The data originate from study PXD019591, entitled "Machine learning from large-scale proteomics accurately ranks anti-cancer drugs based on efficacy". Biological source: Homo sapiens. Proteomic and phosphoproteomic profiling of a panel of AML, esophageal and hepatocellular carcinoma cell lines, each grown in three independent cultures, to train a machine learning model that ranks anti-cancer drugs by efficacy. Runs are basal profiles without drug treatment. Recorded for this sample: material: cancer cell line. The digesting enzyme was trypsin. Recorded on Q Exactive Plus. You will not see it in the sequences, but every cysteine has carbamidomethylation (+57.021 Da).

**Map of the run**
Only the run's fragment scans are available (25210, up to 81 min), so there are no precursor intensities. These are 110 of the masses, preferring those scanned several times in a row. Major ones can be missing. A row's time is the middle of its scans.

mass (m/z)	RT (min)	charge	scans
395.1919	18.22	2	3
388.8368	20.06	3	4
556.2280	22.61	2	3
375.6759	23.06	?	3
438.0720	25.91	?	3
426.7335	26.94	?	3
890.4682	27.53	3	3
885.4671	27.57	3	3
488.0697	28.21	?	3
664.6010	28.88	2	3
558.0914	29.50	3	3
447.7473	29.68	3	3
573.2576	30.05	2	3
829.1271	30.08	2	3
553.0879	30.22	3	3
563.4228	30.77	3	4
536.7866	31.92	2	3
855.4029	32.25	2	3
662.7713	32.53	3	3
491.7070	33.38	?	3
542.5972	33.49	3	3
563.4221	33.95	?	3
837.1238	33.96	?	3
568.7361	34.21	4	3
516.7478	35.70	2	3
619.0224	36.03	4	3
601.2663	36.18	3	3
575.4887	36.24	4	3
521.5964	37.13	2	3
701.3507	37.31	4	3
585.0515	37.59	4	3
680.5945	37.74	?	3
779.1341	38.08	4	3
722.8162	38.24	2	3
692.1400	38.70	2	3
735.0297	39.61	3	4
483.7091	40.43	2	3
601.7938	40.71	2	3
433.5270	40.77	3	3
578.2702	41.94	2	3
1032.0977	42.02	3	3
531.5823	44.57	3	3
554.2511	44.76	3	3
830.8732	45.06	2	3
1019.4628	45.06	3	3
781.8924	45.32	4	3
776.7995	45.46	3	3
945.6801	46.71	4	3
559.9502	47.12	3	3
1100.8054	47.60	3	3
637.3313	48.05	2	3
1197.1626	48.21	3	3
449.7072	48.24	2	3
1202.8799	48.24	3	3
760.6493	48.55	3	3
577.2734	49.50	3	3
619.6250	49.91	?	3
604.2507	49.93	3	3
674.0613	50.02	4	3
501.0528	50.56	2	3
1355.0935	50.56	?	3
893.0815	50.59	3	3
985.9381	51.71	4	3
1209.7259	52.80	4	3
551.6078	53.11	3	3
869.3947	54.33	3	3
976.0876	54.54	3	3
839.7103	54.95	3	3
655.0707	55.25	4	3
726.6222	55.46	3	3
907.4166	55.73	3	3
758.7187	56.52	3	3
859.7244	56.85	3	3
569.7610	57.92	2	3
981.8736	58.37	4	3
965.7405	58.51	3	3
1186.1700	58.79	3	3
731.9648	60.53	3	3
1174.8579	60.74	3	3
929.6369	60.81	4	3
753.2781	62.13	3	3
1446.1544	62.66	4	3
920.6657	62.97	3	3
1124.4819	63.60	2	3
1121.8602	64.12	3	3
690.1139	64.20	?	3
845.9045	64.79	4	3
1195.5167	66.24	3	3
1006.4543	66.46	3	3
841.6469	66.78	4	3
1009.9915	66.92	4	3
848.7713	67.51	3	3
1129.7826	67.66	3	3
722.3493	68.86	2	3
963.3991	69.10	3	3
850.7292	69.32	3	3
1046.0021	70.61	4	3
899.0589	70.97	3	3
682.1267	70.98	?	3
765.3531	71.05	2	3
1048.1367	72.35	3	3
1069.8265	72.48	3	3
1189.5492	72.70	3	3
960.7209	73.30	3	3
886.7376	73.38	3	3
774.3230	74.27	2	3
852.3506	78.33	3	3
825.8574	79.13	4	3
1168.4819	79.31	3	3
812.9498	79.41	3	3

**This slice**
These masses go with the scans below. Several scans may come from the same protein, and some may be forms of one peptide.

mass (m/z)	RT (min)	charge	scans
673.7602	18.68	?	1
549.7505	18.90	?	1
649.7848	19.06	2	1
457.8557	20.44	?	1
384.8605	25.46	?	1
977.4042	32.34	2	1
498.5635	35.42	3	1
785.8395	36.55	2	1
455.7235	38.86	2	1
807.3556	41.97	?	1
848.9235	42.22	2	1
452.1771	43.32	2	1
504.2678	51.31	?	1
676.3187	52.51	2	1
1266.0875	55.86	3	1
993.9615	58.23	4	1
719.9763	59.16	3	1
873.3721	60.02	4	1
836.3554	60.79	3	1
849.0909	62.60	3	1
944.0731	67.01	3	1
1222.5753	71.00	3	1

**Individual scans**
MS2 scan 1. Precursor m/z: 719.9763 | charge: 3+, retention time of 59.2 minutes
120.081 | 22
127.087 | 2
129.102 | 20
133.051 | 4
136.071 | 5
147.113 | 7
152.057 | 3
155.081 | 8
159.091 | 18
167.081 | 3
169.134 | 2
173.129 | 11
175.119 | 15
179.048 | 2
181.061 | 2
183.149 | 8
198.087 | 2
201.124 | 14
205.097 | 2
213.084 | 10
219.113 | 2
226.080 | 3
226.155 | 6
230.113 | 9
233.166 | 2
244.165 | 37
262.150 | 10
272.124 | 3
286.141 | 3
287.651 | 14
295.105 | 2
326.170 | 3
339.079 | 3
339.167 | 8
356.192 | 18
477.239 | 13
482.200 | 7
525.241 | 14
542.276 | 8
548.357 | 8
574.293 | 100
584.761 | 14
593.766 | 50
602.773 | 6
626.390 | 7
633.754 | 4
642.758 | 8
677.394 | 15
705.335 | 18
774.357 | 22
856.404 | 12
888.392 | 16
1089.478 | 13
Fragment assignments:
y1 +R	175.12
y2 +S	262.15
y4 +SQ	477.24
y5 +P	574.29
y5++	287.65
y6 +M	705.34
y12++	642.76
b3 +QNL	356.19
b4 +W	542.28
y7-H3PO4	774.36
y8-H3PO4	888.39
y11-H3PO4	1089.48
y12-H3PO4++	593.77
y12-H2O++	633.75
b2-NH3	226.08
b3-NH3	339.17
b4-NH3	525.24
b7-H2O	856.40
int PG-CO	127.09
int PG	155.08
int FA	219.11
imm F	120.08
imm W	159.09
Suggested sequence: QNLWFANPGGSNS(+79.97)MPSQSR
Confidence: 0.95
Other candidates: none in contention
Protein: Protein Smaug homolog 2 (SAMD4B, Q5PRF9)

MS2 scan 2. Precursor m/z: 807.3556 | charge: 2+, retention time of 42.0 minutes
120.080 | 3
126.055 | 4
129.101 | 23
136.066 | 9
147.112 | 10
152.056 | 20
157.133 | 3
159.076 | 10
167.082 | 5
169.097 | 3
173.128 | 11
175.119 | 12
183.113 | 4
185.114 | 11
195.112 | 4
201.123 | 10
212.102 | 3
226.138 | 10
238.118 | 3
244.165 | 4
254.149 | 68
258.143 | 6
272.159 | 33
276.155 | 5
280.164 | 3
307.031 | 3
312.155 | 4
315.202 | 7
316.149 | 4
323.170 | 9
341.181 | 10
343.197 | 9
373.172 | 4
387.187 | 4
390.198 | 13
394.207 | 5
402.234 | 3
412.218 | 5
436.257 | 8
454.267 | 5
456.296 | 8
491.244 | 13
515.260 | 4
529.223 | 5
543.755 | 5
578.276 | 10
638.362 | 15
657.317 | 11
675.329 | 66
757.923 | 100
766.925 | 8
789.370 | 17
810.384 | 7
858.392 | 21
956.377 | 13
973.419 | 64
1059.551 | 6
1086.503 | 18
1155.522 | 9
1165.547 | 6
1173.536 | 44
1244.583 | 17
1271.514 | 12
Fragment assignments:
y1 +K	147.11
y2 +E	276.16
y3 +N	390.20
y4 +T	491.24
y5 +S	578.28
y6 +P	675.33
y7 +N	789.37
y8 +S(+79.97)	956.38
y11 +SLD	1271.51
b2 +AS	159.08
b3 +L	272.16
b4 +A	343.20
y1-H2O	129.10
y2-H2O	258.14
y3-NH3	373.17
y6-H2O	657.32
y8-H3PO4	858.39
y9-H3PO4	973.42
y10-H3PO4	1086.50
y10-H3PO4++	543.76
y11-H3PO4	1173.54
y12-H3PO4	1244.58
b3-H2O	254.15
b5-H2O	412.22
a3	244.17
a4	315.20
int SL-CO	173.13
int SL-H2O	183.11
int SL	201.12
int NP	212.10
int SLD	316.15
int ASLD	387.19
int PSTNE	529.22
Suggested sequence: ASLASLDS(+79.97)NPSTNEK
Confidence: 0.99
Other candidates: none in contention
Protein: Dedicator of cytokinesis protein 10 (DOCK10, Q96BY6)

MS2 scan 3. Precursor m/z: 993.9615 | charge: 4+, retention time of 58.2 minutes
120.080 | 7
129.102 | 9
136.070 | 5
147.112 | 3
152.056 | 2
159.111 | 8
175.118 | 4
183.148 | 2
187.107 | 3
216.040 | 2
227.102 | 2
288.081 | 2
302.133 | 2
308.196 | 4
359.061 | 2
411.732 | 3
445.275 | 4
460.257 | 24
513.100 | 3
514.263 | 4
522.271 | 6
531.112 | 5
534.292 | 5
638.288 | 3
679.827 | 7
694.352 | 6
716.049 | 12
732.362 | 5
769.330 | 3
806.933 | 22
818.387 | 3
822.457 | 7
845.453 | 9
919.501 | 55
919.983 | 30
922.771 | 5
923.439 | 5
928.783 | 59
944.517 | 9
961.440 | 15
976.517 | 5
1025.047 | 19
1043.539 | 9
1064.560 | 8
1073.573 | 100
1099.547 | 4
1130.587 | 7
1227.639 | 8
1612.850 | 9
Fragment assignments:
y1 +R	175.12
y8	822.46
y8++	411.73
y9 +P	919.50
y9++	460.26
y15	1612.85
y15++	806.93
y17++ +PE	919.98
y18++ +L	976.52
y19++ +P	1025.05
y20++ +P	1073.57
y20+++	716.05
y21++ +N	1130.59
b3 +GDD	288.08
b4 +Y(+79.97)	531.11
y20-H2O++	1064.56
b4-H2O	513.10
int PE	227.10
int PPL	308.20
int DY(+79.97)	359.06
int PPLPE	534.29
int PGYFTK	694.35
imm F	120.08
imm Y(ph)	216.04
Suggested sequence: GDDY(+79.97)FNYNVQQTSTNPPLPEPGYFTKPPIAAHASR
Confidence: 0.85
Other candidates: none in contention
Protein: E3 SUMO-protein ligase RanBP2 (RANBP2, P49792)

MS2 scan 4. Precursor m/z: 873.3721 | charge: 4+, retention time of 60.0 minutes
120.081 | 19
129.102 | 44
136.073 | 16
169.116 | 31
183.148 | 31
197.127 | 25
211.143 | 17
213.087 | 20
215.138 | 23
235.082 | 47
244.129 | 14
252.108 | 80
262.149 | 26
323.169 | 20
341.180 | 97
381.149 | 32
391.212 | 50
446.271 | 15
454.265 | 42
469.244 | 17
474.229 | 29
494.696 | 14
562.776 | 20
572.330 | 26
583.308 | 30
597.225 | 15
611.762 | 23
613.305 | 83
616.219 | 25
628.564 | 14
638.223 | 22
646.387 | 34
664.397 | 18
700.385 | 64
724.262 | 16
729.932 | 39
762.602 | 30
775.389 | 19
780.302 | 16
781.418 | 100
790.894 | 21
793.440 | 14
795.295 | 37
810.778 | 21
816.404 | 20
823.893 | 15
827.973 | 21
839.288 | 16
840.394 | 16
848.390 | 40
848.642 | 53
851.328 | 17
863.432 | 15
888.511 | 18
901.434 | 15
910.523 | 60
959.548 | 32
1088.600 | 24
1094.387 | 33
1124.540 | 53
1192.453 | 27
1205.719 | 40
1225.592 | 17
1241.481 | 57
Fragment assignments:
y6	700.39
y8 +PL	910.52
y11 +PVV	1205.72
b2 +NH	252.11
b3 +E	381.15
b5 +TD	597.23
b21+++	762.60
b23+++ +PV	827.97
b2-NH3	235.08
b8-H3PO4	780.30
b9-H3PO4	851.33
b10-H3PO4++	494.70
b13-H3PO4++	638.22
b16-H3PO4++	810.78
b17-H3PO4++	839.29
b21-H3PO4++	1094.39
b23-H3PO4++	1192.45
int PDK	341.18
int LPDK	454.27
int PDKIE	583.31
int PLPDKI	664.40
imm F	120.08
Suggested sequence: NHETDGGS(+79.97)AHGDDDDDGPHFEPVVPLPDKIEV
Confidence: 0.80
Other candidates: NHET(+79.97)DGGSAHGDDDDDGPHFEPVVPLPDKIEV (prob. 0.05)
These differ only in where the modification sits.
Protein: E3 SUMO-protein ligase RanBP2 (RANBP2, P49792)

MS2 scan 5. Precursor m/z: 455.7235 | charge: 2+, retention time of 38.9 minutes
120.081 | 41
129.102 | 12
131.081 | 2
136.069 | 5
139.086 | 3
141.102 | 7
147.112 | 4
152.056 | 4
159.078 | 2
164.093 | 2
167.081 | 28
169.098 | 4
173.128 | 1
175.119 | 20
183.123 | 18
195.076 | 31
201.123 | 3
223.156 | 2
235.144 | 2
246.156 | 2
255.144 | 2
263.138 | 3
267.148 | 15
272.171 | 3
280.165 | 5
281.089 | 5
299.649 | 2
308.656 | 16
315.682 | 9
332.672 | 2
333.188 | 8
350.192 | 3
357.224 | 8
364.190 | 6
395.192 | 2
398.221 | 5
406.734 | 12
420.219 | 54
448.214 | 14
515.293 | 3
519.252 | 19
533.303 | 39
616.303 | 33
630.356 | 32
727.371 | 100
Fragment assignments:
y1 +R	175.12
y2 +A	246.16
y3 +S	333.19
y4 +S	420.22
y5 +L	533.30
y6 +P	630.36
y6++	315.68
b2 +LS(+79.97)	281.09
y5-H2O	515.29
y7-H3PO4++	350.19
b3-H3PO4	280.17
prec-H3PO4++	406.73
Suggested sequence: LS(+79.97)PLSSAR
Confidence: 0.99
Other candidates: none in contention
Protein: Isoform 2 of Ribonucleoprotein PTB-binding 1 (RAVER1, Q8IY67-2)

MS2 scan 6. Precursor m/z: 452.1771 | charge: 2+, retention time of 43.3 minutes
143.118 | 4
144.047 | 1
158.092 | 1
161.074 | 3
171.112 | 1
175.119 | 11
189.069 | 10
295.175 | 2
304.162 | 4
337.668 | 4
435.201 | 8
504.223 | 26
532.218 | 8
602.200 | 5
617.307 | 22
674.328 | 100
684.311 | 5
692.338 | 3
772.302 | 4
Fragment assignments:
y1 +R	175.12
y2 +E	304.16
y3 +M	435.20
y4 +S(+79.97)	602.20
y6 +GL	772.30
b2 +MG	189.07
y1-NH3	158.09
y4-H3PO4	504.22
y5-H3PO4	617.31
y6-H3PO4	674.33
y6-H3PO4++	337.67
a2	161.07
int GL-CO	143.12
int GL	171.11
Suggested sequence: MGLS(+79.97)MER
Confidence: 0.99
Other candidates: none in contention
Protein: Heterogeneous nuclear ribonucleoprotein M (HNRNPM, P52272)

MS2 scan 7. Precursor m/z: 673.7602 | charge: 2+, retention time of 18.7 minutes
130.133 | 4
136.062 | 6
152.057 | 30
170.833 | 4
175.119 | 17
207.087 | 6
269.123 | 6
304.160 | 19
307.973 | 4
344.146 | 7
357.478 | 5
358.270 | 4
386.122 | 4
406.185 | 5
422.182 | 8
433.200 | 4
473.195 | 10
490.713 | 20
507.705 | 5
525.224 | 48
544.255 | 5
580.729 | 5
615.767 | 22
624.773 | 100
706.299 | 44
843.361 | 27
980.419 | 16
Fragment assignments:
y1 +R	175.12
y2 +E	304.16
y3 +E	433.20
y6 +GSE	706.30
y7 +H	843.36
y7++	422.18
y8 +H	980.42
y8++	490.71
y9-H3PO4++	525.22
b3-H3PO4	269.12
b4-H3PO4	406.19
b7-H3PO4++	344.15
b9-H3PO4++	473.20
prec-H3PO4++	624.77
Suggested sequence: AQS(+79.97)HHGSEEER
Confidence: 0.99
Other candidates: none in contention
Protein: PX domain-containing protein kinase-like protein (PXK, Q7Z7A4)

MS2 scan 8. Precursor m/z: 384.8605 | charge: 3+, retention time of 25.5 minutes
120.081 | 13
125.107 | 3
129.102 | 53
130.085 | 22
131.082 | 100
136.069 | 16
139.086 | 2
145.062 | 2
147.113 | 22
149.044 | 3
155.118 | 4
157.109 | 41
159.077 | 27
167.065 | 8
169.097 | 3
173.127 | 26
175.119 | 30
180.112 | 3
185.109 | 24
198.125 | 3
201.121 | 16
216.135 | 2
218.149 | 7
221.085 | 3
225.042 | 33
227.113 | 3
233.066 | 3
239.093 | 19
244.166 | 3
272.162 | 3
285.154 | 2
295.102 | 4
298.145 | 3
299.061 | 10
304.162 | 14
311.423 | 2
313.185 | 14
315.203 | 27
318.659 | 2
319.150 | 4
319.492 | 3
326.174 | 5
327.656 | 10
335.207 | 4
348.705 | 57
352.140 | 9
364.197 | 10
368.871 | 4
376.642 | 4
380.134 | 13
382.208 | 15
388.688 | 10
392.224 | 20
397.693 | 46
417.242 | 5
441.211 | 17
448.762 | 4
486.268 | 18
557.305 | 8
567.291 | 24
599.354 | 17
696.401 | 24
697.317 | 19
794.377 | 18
Fragment assignments:
y1 +K	147.11
y2 +A	218.15
y3 +P	315.20
y7	794.38
y7++	397.69
y8++ +S	441.21
b2 +SA	159.08
b3 +L	272.16
y1-H2O	129.10
y1-NH3	130.09
y2-NH3	201.12
y6-H3PO4	599.35
y7-H3PO4	696.40
y7-H3PO4++	348.71
y7-H2O++	388.69
y8-H3PO4++	392.22
y9-H3PO4++	448.76
a2	131.08
a3	244.17
int PA	169.10
int SK-H2O	198.13
int SK	216.14
int PSK	313.19
Suggested sequence: SALSPSKS(+79.97)PAK
Confidence: 0.70
Other candidates: SALSPS(+79.97)KSPAK (prob. 0.30)
These differ only in where the modification sits.
Protein: E3 SUMO-protein ligase RanBP2 (RANBP2, P49792) (or a close relative)

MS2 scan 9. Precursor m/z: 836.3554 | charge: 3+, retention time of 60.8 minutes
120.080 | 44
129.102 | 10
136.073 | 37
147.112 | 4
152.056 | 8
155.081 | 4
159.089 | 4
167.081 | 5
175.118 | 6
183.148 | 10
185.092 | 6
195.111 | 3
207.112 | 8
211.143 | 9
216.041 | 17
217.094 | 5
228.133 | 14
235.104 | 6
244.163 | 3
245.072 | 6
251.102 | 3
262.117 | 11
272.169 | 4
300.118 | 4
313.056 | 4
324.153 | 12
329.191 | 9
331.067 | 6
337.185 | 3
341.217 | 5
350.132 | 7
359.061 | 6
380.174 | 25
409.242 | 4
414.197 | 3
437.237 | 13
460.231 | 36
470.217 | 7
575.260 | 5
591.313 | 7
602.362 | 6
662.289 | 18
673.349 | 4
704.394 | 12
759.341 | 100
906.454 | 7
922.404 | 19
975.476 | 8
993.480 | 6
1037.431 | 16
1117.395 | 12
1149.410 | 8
Fragment assignments:
y1 +R	175.12
y2 +P	272.17
y3 +G	329.19
y4 +M	460.23
y5 +D	575.26
y6 +S	662.29
y7 +P	759.34
y7++	380.17
y8 +Y	922.40
y9 +D	1037.43
b2 +LP	211.14
b4 +PE	437.24
b6 +PG	591.31
b7 +L	704.39
b9 +SD	906.45
b10 +S	993.48
b10-H2O	975.48
a2	183.15
a4	409.24
int PG	155.08
int PS-H2O	167.08
int PS	185.09
int PP	195.11
int SY	251.10
int PSD	300.12
int YS(+79.97)-H2O	313.06
int PPE	324.15
int YS(+79.97)	331.07
imm F	120.08
imm Y	136.07
Suggested sequence: LPPEPGLSDSYS(+79.97)FDYPSDMGPR
Confidence: 0.50
Other candidates: LPPEPGLSDSY(+79.97)SFDYPSDMGPR (prob. 0.40)
These differ only in where the modification sits.
Protein: Isoform 2 of Ribonucleoprotein PTB-binding 1 (RAVER1, Q8IY67-2)

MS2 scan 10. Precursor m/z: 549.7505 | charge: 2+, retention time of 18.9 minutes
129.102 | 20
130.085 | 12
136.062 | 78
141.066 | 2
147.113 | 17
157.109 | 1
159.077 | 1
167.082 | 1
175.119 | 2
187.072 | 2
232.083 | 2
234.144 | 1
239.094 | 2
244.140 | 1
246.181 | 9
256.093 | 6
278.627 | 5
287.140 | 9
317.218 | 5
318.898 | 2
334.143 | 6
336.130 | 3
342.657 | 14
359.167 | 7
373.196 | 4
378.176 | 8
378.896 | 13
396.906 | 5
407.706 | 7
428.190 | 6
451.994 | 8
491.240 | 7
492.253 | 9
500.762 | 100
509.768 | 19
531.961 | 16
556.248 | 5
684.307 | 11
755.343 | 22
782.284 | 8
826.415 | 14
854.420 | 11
Fragment assignments:
y1 +K	147.11
y2 +V	246.18
y3 +A	317.22
b2 +RS	244.14
b3 +D	359.17
b6 +S(+79.97)QQ	782.28
y1-H2O	129.10
y1-NH3	130.09
b5-H3PO4	556.25
b5-H3PO4++	278.63
b6-H3PO4	684.31
b6-H3PO4++	342.66
b7-H3PO4	755.34
b7-H3PO4++	378.18
prec-H3PO4++	500.76
Suggested sequence: RSDS(+79.97)QQAVK
Confidence: 0.98
Other candidates: none in contention
Protein: Sorting nexin-17 (SNX17, Q15036)

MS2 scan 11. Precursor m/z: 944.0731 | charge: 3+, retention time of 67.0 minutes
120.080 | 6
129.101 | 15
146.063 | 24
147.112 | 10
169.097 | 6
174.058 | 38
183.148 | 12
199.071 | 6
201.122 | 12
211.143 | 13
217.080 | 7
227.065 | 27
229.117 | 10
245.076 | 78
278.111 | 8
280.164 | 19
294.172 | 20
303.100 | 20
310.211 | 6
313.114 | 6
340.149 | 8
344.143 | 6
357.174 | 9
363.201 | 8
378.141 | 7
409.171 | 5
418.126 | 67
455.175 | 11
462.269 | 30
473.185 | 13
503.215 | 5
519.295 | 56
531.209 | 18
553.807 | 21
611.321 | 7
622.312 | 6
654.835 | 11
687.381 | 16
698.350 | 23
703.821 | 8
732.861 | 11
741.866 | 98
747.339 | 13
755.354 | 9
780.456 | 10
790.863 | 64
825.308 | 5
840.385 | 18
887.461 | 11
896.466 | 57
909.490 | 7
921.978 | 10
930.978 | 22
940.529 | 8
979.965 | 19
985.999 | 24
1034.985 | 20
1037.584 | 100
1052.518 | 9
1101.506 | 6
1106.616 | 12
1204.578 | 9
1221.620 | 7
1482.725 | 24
Fragment assignments:
y1 +K	147.11
y4 +PAF	462.27
y6 +PQ	687.38
y8 +PR	940.53
y9 +P	1037.58
y9++	519.30
y10 +S(+79.97)	1204.58
y12++ +SD	703.82
y13++ +S	747.34
y15++ +VS	840.39
b1 +(+42.01)-M	174.06
b2 +E	303.10
b3 +D	418.13
b4 +L	531.21
y1-H2O	129.10
y10-H3PO4++	553.81
y11-H3PO4	1221.62
y11-H3PO4++	611.32
y12-H3PO4++	654.84
y13-H3PO4++	698.35
y14-H3PO4	1482.73
y14-H3PO4++	741.87
y17-H3PO4++	896.47
y18-H3PO4++	979.97
y20-H3PO4++	1101.51
a1	146.06
a4	503.22
int PA	169.10
int PL-CO	183.15
int DL-CO	201.12
int PL	211.14
int ED-CO	217.08
int ED-H2O	227.07
int DL	229.12
int ED	245.08
int PLV	310.21
int DLD	344.14
int LDQ	357.17
int S(+79.97)PL	378.14
int EDLD	473.19
imm F	120.08
Suggested sequence: (+42.01)-MEDLDQS(+79.97)PLVSSSDS(+79.97)PPRPQPAFK
Confidence: 0.99
Other candidates: none in contention
Protein: Reticulon-4 (RTN4, Q9NQC3)

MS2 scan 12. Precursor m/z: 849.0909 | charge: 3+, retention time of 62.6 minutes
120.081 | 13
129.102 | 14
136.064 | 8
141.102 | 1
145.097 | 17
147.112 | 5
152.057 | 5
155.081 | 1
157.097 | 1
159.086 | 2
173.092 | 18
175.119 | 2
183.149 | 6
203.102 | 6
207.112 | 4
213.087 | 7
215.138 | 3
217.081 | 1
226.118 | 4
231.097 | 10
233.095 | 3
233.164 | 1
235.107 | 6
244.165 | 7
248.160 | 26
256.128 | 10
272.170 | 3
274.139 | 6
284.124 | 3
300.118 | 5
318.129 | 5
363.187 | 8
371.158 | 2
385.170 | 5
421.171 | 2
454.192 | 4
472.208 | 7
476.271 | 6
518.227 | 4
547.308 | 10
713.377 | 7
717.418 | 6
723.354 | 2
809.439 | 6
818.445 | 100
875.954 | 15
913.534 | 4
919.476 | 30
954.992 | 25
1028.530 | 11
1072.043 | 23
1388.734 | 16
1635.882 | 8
Fragment assignments:
y1 +K	147.11
y2 +T	248.16
y3 +D	363.19
y4 +L	476.27
y5 +A	547.31
y7 +AV	717.42
y9 +PV	913.53
y12++ +LY(+79.97)R	713.38
y14 +PI	1635.88
y14++	818.45
y15++ +D	875.95
y16++ +S	919.48
y17++ +A	954.99
y18++ +F	1028.53
y19++ +S	1072.04
b2 +TA	173.09
b3 +T	274.14
y1-H2O	129.10
y14-H2O++	809.44
b2-H2O	155.08
b3-H2O	256.13
b4-H2O	385.17
b5-H2O	472.21
a2	145.10
int TE-CO	203.10
int SF-CO	207.11
int DP	213.09
int ES	217.08
int TE	231.10
int SF	235.11
int SDP	300.12
int TES	318.13
int ASDP	371.16
int FASD	421.17
int PILY(+79.97)R	723.35
imm F	120.08
Suggested sequence: TATESFASDPILY(+79.97)RPVAVALDTK
Confidence: 0.99
Other candidates: none in contention
Protein: Pyruvate kinase PKM (PKM, P14618)

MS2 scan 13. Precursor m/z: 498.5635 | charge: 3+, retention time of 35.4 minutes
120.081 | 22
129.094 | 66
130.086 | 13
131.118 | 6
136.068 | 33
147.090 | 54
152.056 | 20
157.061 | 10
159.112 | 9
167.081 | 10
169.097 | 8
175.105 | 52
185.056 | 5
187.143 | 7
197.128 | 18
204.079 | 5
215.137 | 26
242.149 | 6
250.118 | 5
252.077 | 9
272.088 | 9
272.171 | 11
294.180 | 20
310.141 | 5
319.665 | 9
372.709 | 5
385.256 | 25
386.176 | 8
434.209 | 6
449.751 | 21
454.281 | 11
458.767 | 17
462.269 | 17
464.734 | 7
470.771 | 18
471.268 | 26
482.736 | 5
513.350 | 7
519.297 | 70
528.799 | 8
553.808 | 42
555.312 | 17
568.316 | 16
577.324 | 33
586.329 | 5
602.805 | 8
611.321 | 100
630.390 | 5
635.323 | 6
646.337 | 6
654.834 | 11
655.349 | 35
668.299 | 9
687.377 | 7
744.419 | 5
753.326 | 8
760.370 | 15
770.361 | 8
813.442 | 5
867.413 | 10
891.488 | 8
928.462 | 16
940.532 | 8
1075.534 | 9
Against scan 11, this peptide measures about 1336.53 Da lighter. The peaks in common include scan 11's y4, y6, y8 and y9++.
Fragment assignments:
y2 +FK	294.18
y4 +PA	462.27
y6 +PQ	687.38
y8 +PR	940.53
y8++	470.77
y9++ +P	519.30
y1-NH3	130.09
y10-H3PO4++	553.81
y11-H3PO4++	611.32
y12-H3PO4++	654.83
b2-H2O	157.06
b3-H2O	272.09
imm F	120.08
Suggested sequence: SSDS(+79.97)PPRPQPAFK
Confidence: 0.99
Other candidates: none in contention
Protein: Reticulon-4 (RTN4, Q9NQC3)

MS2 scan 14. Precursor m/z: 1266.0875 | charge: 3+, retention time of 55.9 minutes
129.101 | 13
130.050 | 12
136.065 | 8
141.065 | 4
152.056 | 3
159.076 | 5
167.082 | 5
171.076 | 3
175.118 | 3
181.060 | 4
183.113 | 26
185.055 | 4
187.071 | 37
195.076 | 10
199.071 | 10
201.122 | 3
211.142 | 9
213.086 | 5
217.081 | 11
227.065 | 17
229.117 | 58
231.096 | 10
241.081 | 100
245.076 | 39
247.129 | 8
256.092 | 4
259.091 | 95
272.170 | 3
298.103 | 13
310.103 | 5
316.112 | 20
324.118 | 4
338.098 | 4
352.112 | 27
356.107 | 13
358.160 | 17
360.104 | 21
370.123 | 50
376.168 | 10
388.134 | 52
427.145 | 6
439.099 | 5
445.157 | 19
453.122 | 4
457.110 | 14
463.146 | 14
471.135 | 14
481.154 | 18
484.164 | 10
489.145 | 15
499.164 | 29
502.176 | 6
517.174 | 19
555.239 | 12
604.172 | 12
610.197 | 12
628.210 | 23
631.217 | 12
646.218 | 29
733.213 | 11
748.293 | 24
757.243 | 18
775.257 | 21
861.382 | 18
Fragment assignments: nothing assigned
Suggested sequence: unassigned

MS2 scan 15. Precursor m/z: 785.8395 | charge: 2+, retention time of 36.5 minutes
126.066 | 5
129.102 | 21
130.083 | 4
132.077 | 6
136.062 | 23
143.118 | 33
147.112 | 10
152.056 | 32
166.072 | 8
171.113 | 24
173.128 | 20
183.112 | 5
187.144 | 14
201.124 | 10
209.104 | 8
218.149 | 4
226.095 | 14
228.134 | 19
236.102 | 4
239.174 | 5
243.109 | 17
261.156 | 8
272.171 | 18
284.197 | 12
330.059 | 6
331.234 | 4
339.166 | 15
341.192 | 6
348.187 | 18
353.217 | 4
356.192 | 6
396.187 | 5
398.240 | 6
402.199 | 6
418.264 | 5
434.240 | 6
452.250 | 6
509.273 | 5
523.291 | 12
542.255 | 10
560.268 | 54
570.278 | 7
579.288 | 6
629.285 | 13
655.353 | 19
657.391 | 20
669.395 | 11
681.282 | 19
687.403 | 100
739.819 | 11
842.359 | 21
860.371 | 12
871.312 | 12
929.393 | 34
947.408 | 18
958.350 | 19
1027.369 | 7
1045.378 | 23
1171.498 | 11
Fragment assignments:
y1 +K	147.11
y2 +N	261.16
y3 +S	348.19
y5 +PD	560.27
y8 +GSS(+79.97)	871.31
y9 +S	958.35
y10 +S	1045.38
b2 +GI	171.11
b3 +L	284.20
b4 +N	398.24
y1-H2O	129.10
y5-H2O	542.26
y6-H3PO4	629.29
y9-H3PO4	860.37
y10-H3PO4	947.41
y10-H2O	1027.37
b5-NH3	509.27
a2	143.12
int LNQ	356.19
Suggested sequence: GILNQSSGSS(+79.97)PDSNK
Confidence: 0.95
Other candidates: none in contention
Protein: Phosphatidylinositol 4-phosphate 3-kinase C2 domain-containing subunit alpha (PIK3C2A, O00443)

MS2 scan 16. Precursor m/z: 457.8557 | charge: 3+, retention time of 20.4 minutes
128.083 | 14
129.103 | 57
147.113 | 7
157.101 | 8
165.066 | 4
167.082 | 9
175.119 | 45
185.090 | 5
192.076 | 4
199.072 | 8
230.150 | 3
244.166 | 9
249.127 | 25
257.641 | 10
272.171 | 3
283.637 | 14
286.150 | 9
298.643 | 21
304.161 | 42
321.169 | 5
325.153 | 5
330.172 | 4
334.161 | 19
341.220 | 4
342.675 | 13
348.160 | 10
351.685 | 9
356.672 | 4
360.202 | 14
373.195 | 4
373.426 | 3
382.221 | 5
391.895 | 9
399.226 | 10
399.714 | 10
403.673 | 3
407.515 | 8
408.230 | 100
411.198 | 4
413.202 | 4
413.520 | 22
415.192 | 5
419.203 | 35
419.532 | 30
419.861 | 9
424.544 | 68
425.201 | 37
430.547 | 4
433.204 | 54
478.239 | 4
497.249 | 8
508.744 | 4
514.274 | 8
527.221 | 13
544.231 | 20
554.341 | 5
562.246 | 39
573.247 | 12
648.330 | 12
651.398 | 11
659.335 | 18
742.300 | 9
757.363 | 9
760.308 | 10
Fragment assignments:
y1 +R	175.12
y2 +E	304.16
y3 +E	433.20
y4 +E	562.25
b4	514.27
b4++	257.64
y2-H2O	286.15
y3-H2O	415.19
y4-H2O	544.23
y6-H3PO4	760.31
y9-H3PO4++	573.25
b3-NH3	382.22
b4-NH3	497.25
b4-NH3++	249.13
b6-H3PO4++	356.67
prec-H3PO4+++	425.20
Suggested sequence: KRNDS(+79.97)EEEER
Confidence: 0.99
Other candidates: none in contention
Protein: PAX3- and PAX7-binding protein 1 (PAXBP1, Q9Y5B6)

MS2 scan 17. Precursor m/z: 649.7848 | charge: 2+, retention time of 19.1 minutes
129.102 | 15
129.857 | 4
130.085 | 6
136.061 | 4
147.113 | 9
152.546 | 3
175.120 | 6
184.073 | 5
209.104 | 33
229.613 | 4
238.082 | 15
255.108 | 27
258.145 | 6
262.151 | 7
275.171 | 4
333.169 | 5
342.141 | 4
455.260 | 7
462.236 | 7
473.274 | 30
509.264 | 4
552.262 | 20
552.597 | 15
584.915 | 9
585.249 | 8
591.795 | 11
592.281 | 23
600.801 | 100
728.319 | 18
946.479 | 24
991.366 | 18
Fragment assignments: nothing assigned
Suggested sequence: no confident match

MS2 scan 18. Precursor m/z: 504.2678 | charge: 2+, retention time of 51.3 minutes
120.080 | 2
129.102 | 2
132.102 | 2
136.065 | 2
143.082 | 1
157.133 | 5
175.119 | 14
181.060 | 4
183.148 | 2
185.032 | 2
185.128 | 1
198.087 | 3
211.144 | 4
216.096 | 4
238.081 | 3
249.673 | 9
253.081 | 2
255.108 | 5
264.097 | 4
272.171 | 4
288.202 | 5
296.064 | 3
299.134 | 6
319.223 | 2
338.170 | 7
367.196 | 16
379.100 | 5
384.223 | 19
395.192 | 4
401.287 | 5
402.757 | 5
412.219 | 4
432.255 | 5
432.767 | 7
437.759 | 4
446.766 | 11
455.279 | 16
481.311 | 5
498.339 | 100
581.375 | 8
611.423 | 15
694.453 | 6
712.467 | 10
Fragment assignments:
y1 +R	175.12
y2 +I	288.20
y3 +I	401.29
y4 +P	498.34
y4++	249.67
y5 +L	611.42
y6 +T	712.47
b2 +S(+79.97)Q	296.06
y4-NH3	481.31
y6-H2O	694.45
b2-H3PO4	198.09
b3-H3PO4	299.13
b3-H2O	379.10
b4-H3PO4	412.22
prec-H3PO4++	455.28
int LP-CO	183.15
int LP	211.14
Suggested sequence: S(+79.97)QTLPIIR
Confidence: 0.98
Other candidates: none in contention
Protein: Dedicator of cytokinesis protein 10 (DOCK10, Q96BY6)

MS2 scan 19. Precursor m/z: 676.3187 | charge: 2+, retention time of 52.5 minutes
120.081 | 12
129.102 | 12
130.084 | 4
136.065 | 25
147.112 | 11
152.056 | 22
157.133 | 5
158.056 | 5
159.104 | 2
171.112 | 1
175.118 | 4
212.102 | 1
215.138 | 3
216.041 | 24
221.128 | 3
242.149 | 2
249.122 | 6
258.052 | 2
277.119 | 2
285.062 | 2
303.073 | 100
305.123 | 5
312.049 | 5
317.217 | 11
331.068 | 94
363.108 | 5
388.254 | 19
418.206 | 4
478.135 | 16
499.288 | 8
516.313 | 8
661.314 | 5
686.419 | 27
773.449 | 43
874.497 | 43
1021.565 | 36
Fragment assignments:
y1 +K	147.11
y3 +GL	317.22
y4 +A	388.25
y5 +Q	516.31
y7 +GL	686.42
y8 +S	773.45
y9 +T	874.50
y10 +F	1021.57
b2 +SY(+79.97)	331.07
b3 +F	478.14
y1-H2O	129.10
y1-NH3	130.08
y5-NH3	499.29
a2	303.07
int GL	171.11
int FT-CO	221.13
int LQ	242.15
int FT	249.12
imm F	120.08
imm Y(ph)	216.04
Suggested sequence: SY(+79.97)FTSGLQAGLK
Confidence: 0.98
Other candidates: none in contention
Protein: Isoform 2 of Ribonucleoprotein PTB-binding 1 (RAVER1, Q8IY67-2) (or a close relative)

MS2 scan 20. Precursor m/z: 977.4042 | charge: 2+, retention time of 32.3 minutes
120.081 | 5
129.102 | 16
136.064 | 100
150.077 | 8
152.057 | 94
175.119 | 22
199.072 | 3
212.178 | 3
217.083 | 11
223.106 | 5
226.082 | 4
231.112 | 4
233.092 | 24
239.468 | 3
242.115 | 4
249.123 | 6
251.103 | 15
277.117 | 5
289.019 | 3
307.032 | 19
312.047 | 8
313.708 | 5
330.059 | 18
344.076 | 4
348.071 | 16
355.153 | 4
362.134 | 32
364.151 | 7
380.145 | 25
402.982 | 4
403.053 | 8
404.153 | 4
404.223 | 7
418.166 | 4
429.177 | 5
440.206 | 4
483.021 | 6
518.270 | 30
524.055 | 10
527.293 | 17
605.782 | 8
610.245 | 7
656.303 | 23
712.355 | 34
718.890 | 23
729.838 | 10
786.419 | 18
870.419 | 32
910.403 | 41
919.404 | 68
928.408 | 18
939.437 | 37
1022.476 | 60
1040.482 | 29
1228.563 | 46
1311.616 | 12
Fragment assignments:
y1 +R	175.12
y3 +QT	404.22
y4 +N	518.27
y6 +GH	712.36
y8 +GT	870.42
b2 +YS	251.10
b3 +E	380.15
y9-H3PO4	939.44
y10-H3PO4	1040.48
y12-H3PO4	1228.56
b2-H2O	233.09
b3-H2O	362.13
b5-H2O	610.25
a2	223.11
prec-H3PO4++	928.41
int SEF	364.15
imm F	120.08
Suggested sequence: YSEFTSTTS(+79.97)GTGHNQTR
Confidence: 0.95
Other candidates: none in contention
Protein: Adhesion G protein-coupled receptor E5 (ADGRE5, P48960)

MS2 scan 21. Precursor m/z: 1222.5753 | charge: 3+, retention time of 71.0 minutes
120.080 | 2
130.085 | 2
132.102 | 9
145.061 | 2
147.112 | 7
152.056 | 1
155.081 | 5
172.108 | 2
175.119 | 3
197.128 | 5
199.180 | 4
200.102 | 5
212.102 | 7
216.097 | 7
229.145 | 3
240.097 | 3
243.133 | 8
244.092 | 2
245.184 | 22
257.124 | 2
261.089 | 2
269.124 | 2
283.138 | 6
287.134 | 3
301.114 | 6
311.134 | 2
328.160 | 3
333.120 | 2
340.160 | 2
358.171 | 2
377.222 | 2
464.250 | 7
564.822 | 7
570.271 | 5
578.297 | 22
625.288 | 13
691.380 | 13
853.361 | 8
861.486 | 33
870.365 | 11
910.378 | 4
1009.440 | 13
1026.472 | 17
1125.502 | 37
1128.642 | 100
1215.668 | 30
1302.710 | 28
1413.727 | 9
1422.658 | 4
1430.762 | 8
Fragment assignments:
y1 +K	147.11
y3 +MV	377.22
y4 +S	464.25
y5 +N	578.30
y6 +I	691.38
y8 +GL	861.49
y11 +PGL	1128.64
y11++	564.82
y12 +S	1215.67
y13 +S	1302.71
y14 +Q	1430.76
b2 +SG	145.06
y1-NH3	130.09
y14-NH3	1413.73
b4-H3PO4	301.11
b7-H3PO4	625.29
b9-H3PO4	870.37
b11-H3PO4	1026.47
b16-H3PO4	1422.66
int GP	155.08
int QA-CO	172.11
int QA	200.10
int PN	212.10
int SQ	216.10
int QQ	257.12
int GGPG	269.12
int PGQ	283.14
int ASQ	287.13
int QAQ	328.16
int NSM	333.12
int GPGQ	340.16
int ASQA	358.17
int PNLNM	570.27
Suggested sequence: SGSS(+79.97)PNLNMGVGGPGQVMASQAQQSSPGLGLINSMVK
Confidence: 0.70
Other candidates: SGS(+79.97)SPNLNMGVGGPGQVMASQAQQSSPGLGLINSMVK (prob. 0.15)
These differ only in where the modification sits.
Protein: Histone acetyltransferase p300 (EP300, Q09472)

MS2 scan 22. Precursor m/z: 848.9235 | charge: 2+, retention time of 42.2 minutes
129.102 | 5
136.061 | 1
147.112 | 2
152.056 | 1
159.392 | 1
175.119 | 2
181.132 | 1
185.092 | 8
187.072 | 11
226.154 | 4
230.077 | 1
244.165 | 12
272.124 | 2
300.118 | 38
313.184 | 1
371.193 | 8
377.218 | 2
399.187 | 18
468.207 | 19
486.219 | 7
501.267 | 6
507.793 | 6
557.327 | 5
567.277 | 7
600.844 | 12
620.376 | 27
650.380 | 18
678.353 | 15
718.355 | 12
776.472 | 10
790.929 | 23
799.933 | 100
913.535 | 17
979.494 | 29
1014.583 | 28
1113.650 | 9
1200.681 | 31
Fragment assignments:
y1 +K	147.11
y2 +P	244.17
y6	718.36
b2 +(+42.01)-AA	185.09
b3 +D	300.12
b4 +V	399.19
b5 +S	486.22
b9	979.49
y1-H2O	129.10
y2-H2O	226.15
y3-H3PO4	313.18
y6-H3PO4	620.38
y7-H3PO4	776.47
y8-H3PO4	913.54
y9-H3PO4	1014.58
y9-H3PO4++	507.79
y10-H3PO4	1113.65
y10-H3PO4++	557.33
y11-H3PO4	1200.68
y11-H3PO4++	600.84
y12-H3PO4++	650.38
b5-H2O	468.21
b6-H2O	567.28
b13-H3PO4++	678.35
a3	272.12
a4	371.19
prec-H3PO4++	799.93
int AD	187.07
Suggested sequence: (+42.01)-AADVSVTHRPPLS(+79.97)PK
Confidence: 0.99
Other candidates: none in contention
Protein: Isoform 2 of Ribonucleoprotein PTB-binding 1 (RAVER1, Q8IY67-2) (or a close relative)

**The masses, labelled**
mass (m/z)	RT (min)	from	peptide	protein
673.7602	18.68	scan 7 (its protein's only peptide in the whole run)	AQS(+79.97)HHGSEEER	PXK (rests on one peptide)
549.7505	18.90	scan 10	RSDS(+79.97)QQAVK	SNX17
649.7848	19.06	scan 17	unknown	-
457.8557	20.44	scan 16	KRNDS(+79.97)EEEER	PAXBP1
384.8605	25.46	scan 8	SALSPSKS(+79.97)PAK (site uncertain)	RANBP2 (or a close relative)
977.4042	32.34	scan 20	YSEFTSTTS(+79.97)GTGHNQTR	ADGRE5
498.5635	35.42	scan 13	SSDS(+79.97)PPRPQPAFK	RTN4
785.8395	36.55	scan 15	GILNQSSGSS(+79.97)PDSNK	PIK3C2A
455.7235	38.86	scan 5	LS(+79.97)PLSSAR	RAVER1
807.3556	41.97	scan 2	ASLASLDS(+79.97)NPSTNEK	DOCK10
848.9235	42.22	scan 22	(+42.01)-AADVSVTHRPPLS(+79.97)PK	RAVER1 (or a close relative)
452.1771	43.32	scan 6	MGLS(+79.97)MER	HNRNPM
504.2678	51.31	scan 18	S(+79.97)QTLPIIR	DOCK10
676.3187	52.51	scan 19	SY(+79.97)FTSGLQAGLK	RAVER1 (or a close relative)
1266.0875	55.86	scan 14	unknown	-
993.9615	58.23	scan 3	GDDY(+79.97)FNYNVQQTSTNPPLPEPGYFTKPPIAAHASR	RANBP2
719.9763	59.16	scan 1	QNLWFANPGGSNS(+79.97)MPSQSR	SAMD4B
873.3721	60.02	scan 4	NHETDGGS(+79.97)AHGDDDDDGPHFEPVVPLPDKIEV (site uncertain)	RANBP2
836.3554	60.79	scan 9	LPPEPGLSDSYS(+79.97)FDYPSDMGPR (site uncertain)	RAVER1
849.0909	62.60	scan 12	TATESFASDPILY(+79.97)RPVAVALDTK	PKM
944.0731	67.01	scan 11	(+42.01)-MEDLDQS(+79.97)PLVSSSDS(+79.97)PPRPQPAFK	RTN4
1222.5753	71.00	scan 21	SGSS(+79.97)PNLNMGVGGPGQVMASQAQQSSPGLGLINSMVK (site uncertain)	EP300

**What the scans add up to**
- Scans 2 and 18: 2 peptides of Dedicator of cytokinesis protein 10 (DOCK10, Q96BY6). These scans cover residues 1288-1302 and 1438-1445 of its 2186 residues.
- Scans 3, 4 and 8: 3 peptides of E3 SUMO-protein ligase RanBP2 (RANBP2, P49792). These scans cover residues 958-992, 1153-1184 and 2273-2283 of its 3224 residues. 1 of the peptides could also come from a close relative.
- Scans 5, 9, 19 and 22: 4 peptides of Isoform 2 of Ribonucleoprotein PTB-binding 1 (RAVER1, Q8IY67-2). These scans cover residues 2-16, 566-595 and 646-657 of its 739 residues. 2 of the peptides could also come from a close relative.
- Scans 11 and 13: 2 peptides of Reticulon-4 (RTN4, Q9NQC3). These scans cover residues 1-24 of its 1192 residues.